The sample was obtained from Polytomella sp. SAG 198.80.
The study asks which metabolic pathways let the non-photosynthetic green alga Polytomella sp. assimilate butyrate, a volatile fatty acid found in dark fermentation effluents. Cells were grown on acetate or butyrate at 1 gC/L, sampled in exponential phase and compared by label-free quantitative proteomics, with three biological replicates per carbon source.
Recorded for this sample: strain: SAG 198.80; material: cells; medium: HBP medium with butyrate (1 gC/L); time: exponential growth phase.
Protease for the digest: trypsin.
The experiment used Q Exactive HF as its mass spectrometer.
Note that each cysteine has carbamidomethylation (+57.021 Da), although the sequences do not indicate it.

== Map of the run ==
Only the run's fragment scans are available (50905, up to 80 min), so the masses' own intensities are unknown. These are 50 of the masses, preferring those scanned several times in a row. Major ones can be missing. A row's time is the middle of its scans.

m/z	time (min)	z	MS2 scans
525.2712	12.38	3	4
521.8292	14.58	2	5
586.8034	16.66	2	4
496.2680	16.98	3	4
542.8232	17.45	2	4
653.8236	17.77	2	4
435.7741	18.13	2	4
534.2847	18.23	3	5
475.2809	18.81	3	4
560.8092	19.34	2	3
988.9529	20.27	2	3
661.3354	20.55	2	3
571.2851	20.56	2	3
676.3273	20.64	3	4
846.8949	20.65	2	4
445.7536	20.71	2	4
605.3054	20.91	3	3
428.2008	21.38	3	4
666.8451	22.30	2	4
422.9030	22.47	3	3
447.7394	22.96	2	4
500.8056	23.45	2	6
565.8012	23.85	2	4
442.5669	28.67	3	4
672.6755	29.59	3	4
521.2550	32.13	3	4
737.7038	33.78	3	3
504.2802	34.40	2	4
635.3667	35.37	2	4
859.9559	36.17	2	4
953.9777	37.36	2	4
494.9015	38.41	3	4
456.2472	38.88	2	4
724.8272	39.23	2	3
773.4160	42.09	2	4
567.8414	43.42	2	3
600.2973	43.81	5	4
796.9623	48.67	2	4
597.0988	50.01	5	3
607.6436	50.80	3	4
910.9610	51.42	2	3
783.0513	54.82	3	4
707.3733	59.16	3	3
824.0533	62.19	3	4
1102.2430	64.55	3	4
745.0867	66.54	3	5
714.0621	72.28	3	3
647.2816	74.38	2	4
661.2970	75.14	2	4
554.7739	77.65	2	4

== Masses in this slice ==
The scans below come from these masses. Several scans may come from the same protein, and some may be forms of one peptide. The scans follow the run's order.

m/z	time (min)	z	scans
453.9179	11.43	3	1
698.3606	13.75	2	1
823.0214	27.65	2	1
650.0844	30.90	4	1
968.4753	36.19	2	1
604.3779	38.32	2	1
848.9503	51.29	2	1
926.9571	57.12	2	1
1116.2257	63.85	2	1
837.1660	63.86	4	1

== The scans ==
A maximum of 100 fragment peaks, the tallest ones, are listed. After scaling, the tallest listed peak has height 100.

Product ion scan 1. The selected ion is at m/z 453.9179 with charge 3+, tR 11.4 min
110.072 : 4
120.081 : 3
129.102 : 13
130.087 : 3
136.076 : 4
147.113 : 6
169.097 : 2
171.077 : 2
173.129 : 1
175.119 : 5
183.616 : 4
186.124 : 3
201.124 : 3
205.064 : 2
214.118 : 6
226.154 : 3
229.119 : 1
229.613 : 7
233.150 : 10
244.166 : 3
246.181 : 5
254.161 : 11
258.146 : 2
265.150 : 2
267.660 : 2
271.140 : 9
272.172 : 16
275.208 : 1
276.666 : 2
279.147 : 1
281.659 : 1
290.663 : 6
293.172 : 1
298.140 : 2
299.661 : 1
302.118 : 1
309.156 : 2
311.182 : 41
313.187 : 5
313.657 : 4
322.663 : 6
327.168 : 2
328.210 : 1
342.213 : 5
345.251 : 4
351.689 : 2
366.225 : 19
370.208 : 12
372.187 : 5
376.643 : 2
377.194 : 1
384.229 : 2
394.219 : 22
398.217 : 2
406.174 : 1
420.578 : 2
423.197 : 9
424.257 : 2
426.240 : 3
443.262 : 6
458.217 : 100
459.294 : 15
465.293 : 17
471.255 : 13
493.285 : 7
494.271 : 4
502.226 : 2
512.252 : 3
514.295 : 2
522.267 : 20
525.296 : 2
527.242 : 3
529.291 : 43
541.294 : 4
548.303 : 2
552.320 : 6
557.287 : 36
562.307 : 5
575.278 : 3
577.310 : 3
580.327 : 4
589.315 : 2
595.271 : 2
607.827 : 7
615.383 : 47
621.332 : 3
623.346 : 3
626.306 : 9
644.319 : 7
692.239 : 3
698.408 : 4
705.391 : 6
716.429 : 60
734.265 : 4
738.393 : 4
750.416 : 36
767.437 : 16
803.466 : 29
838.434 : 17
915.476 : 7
Top hit: KGIEESLKDNVK [medium]
Explained peaks:
y4-NH3	458.217
y6	716.429
b5	557.287
y7	803.466
y9-H2O++	522.267
int(LKDN)	471.255
y1-H2O	129.102
b7-H2O++	370.208
b6-H2O	626.306
y4-NH3++	229.613
y8-NH3	915.476
b6	644.319
y11-NH3++	607.827
y1	147.113
b6++	322.663
b8++	443.262
y2	246.181
y3-H2O	342.213
y6-H2O	698.408
b6-H2O++	313.657
y1-NH3	130.087
b2	186.124
b2-NH3	169.097
y5-H2O++	293.172
b5++	279.147

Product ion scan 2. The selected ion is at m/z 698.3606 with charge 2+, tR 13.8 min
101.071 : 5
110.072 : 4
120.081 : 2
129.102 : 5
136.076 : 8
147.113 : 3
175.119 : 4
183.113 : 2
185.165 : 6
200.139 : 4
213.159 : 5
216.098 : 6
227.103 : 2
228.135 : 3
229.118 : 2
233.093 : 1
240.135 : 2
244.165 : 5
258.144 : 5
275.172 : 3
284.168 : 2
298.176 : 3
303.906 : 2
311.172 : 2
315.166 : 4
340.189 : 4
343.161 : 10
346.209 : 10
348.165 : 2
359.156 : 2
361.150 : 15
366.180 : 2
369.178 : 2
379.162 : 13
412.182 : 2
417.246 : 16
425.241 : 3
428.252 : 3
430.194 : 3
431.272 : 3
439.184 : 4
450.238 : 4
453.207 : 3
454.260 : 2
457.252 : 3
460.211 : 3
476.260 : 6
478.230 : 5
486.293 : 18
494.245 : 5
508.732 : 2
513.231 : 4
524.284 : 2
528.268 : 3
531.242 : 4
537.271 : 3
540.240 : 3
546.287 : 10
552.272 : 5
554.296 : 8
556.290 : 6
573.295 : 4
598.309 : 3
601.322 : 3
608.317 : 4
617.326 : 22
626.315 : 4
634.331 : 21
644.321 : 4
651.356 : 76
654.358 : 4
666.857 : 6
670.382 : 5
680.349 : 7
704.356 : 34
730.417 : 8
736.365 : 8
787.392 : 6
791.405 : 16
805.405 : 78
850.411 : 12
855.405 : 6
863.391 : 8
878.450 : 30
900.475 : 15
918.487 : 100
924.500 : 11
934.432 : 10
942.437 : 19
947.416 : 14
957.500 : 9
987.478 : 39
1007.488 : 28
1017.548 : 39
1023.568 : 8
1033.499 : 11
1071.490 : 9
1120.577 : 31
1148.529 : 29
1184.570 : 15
Top hit: YSQVLTSAEAAQK [high]
Explained peaks:
y9	918.487
y8	805.405
y10	1017.548
y7	704.356
y6	617.326
y4	417.246
b3-H2O	361.150
y9-H2O	900.475
b3	379.162
int(AEAA)	343.161
y5	546.287
y3	346.209
imm(Y)	136.076
y8-H2O	787.392
b4	478.230
imm(Q)	101.071
y2-NH3	258.144
y1-H2O	129.102
int(SQV)	315.166
a4	450.238
y12-NH3++	608.317
y1	147.113
y2	275.172
int(SQVL)	428.252
int(SAEA)	359.156
b2-H2O	233.093

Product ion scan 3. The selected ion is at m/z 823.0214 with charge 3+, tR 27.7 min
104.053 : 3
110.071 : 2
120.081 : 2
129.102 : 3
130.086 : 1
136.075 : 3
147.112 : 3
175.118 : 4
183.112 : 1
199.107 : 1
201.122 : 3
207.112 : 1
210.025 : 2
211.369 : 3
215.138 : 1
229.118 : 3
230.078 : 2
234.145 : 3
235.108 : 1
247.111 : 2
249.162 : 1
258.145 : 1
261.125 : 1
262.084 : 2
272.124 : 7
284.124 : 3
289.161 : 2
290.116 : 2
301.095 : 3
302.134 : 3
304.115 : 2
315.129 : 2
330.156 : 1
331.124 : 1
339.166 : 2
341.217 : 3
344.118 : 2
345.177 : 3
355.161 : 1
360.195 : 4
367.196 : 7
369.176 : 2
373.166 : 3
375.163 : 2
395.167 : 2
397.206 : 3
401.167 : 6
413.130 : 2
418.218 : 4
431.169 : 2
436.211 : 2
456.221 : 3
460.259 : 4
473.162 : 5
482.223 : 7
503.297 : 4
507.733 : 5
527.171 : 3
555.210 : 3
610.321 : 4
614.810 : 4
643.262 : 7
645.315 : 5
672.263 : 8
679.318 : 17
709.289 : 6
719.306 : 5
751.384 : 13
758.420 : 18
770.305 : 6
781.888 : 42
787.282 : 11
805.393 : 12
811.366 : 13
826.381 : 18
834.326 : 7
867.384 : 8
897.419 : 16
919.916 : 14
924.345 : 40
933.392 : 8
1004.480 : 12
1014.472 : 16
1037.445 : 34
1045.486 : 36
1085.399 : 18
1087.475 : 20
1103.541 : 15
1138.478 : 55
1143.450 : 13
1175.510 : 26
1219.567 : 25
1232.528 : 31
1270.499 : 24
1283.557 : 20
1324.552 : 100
Top hit: GDVEVNDNEAVWTIHDCDYSK isolated at M+1 [fairly high]
Explained peaks:
y10	1324.552
y9	1138.478
y7	924.345
y8	1037.445
y6	787.282
y5	672.263
b5-H2O	482.223
b3	272.124
b4	401.167
int(NDNE)	473.162
y1-H2O	129.102
y1	147.112
imm(Y)	136.075
y2	234.145
y3	397.206
imm(H)	110.071
int(NEA)	315.129
int(NDN)	344.118
y1-NH3	130.086
y3++	199.107

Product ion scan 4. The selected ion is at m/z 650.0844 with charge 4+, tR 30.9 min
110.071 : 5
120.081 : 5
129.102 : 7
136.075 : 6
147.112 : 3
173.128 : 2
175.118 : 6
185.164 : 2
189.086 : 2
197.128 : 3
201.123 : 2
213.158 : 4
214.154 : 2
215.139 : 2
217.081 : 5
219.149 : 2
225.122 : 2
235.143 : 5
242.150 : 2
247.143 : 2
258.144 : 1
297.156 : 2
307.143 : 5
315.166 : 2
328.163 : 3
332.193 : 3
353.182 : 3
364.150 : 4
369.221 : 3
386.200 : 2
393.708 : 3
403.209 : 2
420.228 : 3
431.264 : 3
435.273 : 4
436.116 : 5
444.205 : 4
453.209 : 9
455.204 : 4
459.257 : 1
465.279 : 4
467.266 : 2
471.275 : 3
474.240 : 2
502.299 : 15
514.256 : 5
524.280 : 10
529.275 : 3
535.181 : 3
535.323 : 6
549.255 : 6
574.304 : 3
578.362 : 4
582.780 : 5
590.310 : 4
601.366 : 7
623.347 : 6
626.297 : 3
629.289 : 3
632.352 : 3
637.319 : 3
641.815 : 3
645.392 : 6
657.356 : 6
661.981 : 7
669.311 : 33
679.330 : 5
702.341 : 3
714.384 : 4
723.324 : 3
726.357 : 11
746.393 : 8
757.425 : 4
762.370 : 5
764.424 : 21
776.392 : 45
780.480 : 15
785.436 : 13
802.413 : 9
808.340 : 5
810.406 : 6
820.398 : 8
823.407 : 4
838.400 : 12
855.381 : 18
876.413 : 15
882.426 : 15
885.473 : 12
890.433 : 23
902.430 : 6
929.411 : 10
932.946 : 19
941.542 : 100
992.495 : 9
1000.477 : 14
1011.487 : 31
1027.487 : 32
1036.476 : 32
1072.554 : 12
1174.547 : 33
Top hit: QLQLLHTSGPASISHHNPEDLFR [high]
Explained peaks:
y6	776.392
y8	1027.487
y7	890.433
y17++	932.946
y16++	882.426
y12++	726.357
b15+++	524.280
y1	175.118
y14++	810.406
y9++	582.780
y8++	514.256
y5	679.330
imm(F)	120.081
imm(H)	110.071
b5-H2O	578.362
b4-H2O	465.279
y3	435.273
b3-NH3	353.182
y10++	626.297
b2	242.150
a2	214.154
b2-NH3	225.122
Looks chimeric with: SEFVGGTVYGVWPQHCK [z=3] - y1 147.112, b2 217.081, y2 307.143, b3 364.150, y3 444.205, y5 669.311, y8 1011.487, y9 1174.547

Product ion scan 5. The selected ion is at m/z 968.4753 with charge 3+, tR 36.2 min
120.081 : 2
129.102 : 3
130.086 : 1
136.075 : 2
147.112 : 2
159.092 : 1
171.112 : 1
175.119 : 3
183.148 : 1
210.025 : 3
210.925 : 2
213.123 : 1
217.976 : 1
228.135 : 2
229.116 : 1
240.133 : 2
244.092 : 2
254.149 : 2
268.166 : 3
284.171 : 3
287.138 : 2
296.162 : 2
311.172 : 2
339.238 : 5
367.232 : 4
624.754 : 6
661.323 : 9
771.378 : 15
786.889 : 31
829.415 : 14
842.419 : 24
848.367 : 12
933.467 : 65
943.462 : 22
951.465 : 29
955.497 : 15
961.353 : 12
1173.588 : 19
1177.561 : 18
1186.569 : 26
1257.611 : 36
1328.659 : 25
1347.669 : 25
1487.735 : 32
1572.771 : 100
Top hit: KIEEAAEALSQASSSAAANEEAFAQLHK isolated at M+2 [medium]; else KIEEAAEALSQ[Deamidated]ASSSAAANEEAFAQLHK isolated at M+1 [very low]
The 1 Da shift has two readings: isotope or deamidation.
Explained peaks for the first candidate:
y11	1257.611
y10	1186.569
b13	1328.659
b8	842.419
b9	955.497
b7	771.378
y1-H2O	129.102
y2	284.171
y1	147.112
imm(F)	120.081
y1-NH3	130.086

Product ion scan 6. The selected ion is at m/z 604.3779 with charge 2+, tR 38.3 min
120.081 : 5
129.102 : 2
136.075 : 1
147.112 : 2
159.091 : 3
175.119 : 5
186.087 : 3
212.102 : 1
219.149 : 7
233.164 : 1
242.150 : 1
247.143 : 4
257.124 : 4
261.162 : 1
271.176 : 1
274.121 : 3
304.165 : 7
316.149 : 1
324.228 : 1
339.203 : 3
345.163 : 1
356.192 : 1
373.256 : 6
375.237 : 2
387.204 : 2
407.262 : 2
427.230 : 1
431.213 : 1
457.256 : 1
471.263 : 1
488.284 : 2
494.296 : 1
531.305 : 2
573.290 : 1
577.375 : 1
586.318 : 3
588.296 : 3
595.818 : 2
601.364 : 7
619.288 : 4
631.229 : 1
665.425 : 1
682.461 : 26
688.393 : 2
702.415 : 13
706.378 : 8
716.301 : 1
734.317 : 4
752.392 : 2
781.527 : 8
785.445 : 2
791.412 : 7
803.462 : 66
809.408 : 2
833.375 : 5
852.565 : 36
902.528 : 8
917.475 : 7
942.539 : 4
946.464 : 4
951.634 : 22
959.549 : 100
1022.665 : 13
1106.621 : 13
Top hit: NAAVAVPIILAR [high]
Explained peaks:
y8	852.565
y6	682.461
y9	951.634
y10	1022.665
y7	781.527
y1	175.119
b3	257.124
b2	186.087
int(PII)	324.228
b4	356.192
int(AAV)	242.150
b5	427.230
Looks chimeric with: VFGVTTLDVVR [z=2] - b2 247.143, b3 304.165, y3 373.256, y4 488.284, y5 601.364, y6 702.415, y7 803.462, y8 902.528, y9 959.549, y10 1106.621

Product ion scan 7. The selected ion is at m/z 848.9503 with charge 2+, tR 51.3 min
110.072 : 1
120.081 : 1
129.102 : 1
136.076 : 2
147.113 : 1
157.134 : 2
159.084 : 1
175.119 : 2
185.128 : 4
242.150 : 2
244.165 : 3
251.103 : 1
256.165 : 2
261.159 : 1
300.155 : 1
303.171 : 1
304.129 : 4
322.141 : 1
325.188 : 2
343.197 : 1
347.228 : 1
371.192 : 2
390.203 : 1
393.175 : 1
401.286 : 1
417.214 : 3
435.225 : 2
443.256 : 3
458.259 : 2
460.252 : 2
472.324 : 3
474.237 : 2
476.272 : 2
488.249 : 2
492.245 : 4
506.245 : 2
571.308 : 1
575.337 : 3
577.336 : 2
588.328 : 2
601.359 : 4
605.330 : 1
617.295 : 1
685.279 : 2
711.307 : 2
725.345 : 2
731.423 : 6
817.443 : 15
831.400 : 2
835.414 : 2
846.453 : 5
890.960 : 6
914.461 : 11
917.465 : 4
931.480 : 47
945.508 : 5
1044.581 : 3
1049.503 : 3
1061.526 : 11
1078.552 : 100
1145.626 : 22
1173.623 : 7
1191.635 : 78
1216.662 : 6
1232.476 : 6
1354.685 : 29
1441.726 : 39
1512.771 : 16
Top hit: ALASYLFNSEEALIR [high]
Explained peaks:
y9	1078.552
y10	1191.635
y8	931.480
y12	1441.726
y13	1512.771
y7	817.443
y8-NH3	914.461
y9-NH3	1061.526
y10-H2O	1173.623
b2	185.128
int(ASY-H2O)	304.129
y4	472.324
b5-H2O	488.249
b4-H2O	325.188
a2	157.134
y1	175.119
imm(Y)	136.076
b3	256.165
int(LASY)	435.225
int(ASY)	322.141
b4	343.197
imm(F)	120.081
y3	401.286
int(LF)	261.159
int(SY)	251.103

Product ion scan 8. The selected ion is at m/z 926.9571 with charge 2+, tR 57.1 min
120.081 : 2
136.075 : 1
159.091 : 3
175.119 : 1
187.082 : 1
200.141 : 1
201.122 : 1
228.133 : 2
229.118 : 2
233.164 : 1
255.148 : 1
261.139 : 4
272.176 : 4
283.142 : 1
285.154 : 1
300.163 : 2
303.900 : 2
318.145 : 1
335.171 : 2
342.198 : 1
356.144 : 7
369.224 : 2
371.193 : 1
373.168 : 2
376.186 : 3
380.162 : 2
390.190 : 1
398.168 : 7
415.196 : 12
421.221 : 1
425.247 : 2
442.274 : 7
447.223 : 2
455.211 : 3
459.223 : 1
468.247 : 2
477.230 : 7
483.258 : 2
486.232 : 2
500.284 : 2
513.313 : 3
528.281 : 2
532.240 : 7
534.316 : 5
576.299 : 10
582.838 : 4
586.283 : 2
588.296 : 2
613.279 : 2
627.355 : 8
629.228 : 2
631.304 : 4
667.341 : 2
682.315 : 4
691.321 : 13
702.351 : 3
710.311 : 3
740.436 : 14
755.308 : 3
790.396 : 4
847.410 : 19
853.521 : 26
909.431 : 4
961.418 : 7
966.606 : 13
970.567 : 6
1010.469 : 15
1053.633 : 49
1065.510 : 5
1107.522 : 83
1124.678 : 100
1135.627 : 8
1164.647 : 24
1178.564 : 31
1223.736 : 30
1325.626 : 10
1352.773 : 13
Top hit: WLDLFAPYGVDVSQDK [high]
Explained peaks:
y10	1107.522
y11	1178.564
y8	847.410
y9	1010.469
y6	691.321
b3	415.196
y5	576.299
y12	1325.626
int(PYGVD)	532.240
y4	477.230
int(PYGVDV)	631.304
y7	790.396
a2	272.176
imm(W)	159.091
int(DLF)	376.186
int(DLFA)	447.223
b4	528.281
imm(F)	120.081
y3-NH3	373.168
a4	500.284
y4-H2O	459.223
int(PYG)	318.145
imm(Y)	136.075
int(GVDV)	371.193
Looks chimeric with: GESPEEVASILLNAPGLR [z=2] - y1 175.119, y4 442.274, y5 513.313, y6 627.355, y7 740.436, y8 853.521, y9 966.606, y10 1053.633, y11 1124.678, y12 1223.736

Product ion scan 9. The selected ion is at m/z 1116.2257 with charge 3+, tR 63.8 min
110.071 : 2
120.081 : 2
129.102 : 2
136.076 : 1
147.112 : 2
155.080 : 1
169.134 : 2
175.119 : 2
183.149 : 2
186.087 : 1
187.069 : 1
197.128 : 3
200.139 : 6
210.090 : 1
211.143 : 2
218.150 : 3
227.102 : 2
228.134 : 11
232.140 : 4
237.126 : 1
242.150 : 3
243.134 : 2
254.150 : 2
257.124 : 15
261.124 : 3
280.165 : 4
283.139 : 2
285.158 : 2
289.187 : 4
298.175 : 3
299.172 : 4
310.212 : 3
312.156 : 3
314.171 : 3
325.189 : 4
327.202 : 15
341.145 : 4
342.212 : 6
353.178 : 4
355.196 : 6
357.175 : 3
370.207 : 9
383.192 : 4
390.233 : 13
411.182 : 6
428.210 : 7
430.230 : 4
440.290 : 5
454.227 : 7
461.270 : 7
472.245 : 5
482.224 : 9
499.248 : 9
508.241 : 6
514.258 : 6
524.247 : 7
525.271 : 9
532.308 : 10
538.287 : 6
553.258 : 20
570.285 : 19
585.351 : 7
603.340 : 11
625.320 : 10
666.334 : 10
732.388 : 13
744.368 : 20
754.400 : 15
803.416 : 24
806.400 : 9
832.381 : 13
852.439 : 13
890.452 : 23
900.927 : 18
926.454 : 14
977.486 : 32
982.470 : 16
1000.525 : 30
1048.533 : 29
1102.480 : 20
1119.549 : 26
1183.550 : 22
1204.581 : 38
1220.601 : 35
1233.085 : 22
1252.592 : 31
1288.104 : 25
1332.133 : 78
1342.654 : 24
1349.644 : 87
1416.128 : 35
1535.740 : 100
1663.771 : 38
Top hit: AANLEALAESLAIDYHQSVETAASSAEAAATAAK isolated at M+1 [high]
Explained peaks:
y17	1535.740
y15	1349.644
y27++	1332.133
y14	1220.601
y11	977.486
y12	1048.533
y13	1119.549
y26-NH3++	1288.104
y9	803.416
y10	890.452
b6-NH3	553.258
b6	570.285
y19++	900.927
y20++	982.470
b8	754.400
b3	257.124
y4	390.233
y8	732.388
int(NL)	228.134
y7	603.340
b7-NH3	666.334
y6	532.308
b4	370.207
b5	499.248
b5-NH3	482.224
int(ANLE)	428.210
y5	461.270
y2-H2O	200.139
a4	342.212
int(ANL)	299.172
b4-NH3	353.178
y3	289.187
y2	218.150
int(LEA)	314.171
int(NLE)	357.175
y1-H2O	129.102
y1	147.112
int(LE)	243.134
imm(H)	110.071
imm(Y)	136.076
int(AN)	186.087

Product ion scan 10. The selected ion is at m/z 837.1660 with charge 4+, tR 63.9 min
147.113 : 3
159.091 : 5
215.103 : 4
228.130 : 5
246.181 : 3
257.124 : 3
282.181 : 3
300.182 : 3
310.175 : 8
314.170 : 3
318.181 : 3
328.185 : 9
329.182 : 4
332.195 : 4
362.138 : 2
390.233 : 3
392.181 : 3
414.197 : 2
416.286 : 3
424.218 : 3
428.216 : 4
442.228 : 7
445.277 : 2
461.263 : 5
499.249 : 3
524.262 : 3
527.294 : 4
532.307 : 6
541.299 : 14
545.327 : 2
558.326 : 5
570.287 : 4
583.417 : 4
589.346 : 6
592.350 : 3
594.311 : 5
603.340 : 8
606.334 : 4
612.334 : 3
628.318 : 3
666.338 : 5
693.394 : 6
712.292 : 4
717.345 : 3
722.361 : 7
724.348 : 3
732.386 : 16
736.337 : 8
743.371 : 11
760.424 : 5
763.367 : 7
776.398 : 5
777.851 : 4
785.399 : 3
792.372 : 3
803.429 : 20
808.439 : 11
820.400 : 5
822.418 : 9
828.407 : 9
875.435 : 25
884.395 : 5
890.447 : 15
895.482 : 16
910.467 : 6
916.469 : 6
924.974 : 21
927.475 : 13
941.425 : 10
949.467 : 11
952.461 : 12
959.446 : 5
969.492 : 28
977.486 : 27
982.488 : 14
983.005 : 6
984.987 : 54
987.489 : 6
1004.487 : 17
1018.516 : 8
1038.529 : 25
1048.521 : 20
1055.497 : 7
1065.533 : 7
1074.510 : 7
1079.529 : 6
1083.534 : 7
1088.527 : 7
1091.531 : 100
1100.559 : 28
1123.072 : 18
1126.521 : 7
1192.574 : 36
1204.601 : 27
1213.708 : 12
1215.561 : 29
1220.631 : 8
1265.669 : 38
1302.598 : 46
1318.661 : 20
Top hit: AANLEALAESLAIDYHQSVETAASSAEAAATAAK [fairly high]
Explained peaks:
y11	977.486
y9	803.429
y12	1048.521
y8	732.386
y10	890.447
b10-H2O	952.461
b18++	949.467
y7	603.340
y6	532.307
b7-NH3	666.338
b6	570.287
b3	257.124
b5	499.249
y1	147.113
y4	390.233
Looks chimeric with: IAWSDMFETFLANK [z=2] - y4 445.277, y6 693.394, y10 1215.561, y11 1302.598

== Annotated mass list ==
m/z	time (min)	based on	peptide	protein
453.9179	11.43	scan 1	KGIEESLKDNVK (uncertain)	Uncharacterized protein (A0A7S0UY56), if the peptide is right
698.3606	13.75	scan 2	YSQVLTSAEAAQK	Uncharacterized protein (A0A7S0UY56)
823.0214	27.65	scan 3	GDVEVNDNEAVWTIHDCDYSK isolated at M+1	Uncharacterized protein (A0A7S0UJR2)
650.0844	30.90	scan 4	QLQLLHTSGPASISHHNPEDLFR	Uncharacterized protein (A0A7S0UJR2)
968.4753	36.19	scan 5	KIEEAAEALSQASSSAAANEEAFAQLHK isolated at M+2 (uncertain)	Uncharacterized protein (A0A7S0UY56)
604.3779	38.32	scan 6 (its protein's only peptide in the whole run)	NAAVAVPIILAR	Histone deacetylase interacting domain-containing protein (A0A7S0VM12) (rests on one peptide)
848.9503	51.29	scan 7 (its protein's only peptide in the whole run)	ALASYLFNSEEALIR	AAA+ ATPase domain-containing protein (A0A7S0YW06) (rests on one peptide)
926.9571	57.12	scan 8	WLDLFAPYGVDVSQDK	Uncharacterized protein (A0A7S0UJR2)
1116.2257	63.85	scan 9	AANLEALAESLAIDYHQSVETAASSAEAAATAAK isolated at M+1	Uncharacterized protein (A0A7S0UY56)
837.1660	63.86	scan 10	AANLEALAESLAIDYHQSVETAASSAEAAATAAK	Uncharacterized protein (A0A7S0UY56)

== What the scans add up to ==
- Scans 2, 5, 9 and 10: 3 peptides of Uncharacterized protein (PPAR00522_LOCUS5645, A0A7S0UY56, Polytomella parva). These scans cover residues 224-251, 369-402 and 549-561 of its 619 residues. Scan 1 may belong here too.
- Scans 3, 4 and 8: 3 peptides of Uncharacterized protein (PPAR00522_LOCUS1068, A0A7S0UJR2, Polytomella parva). These scans cover residues 122-144, 250-270 and 292-307 of its 327 residues.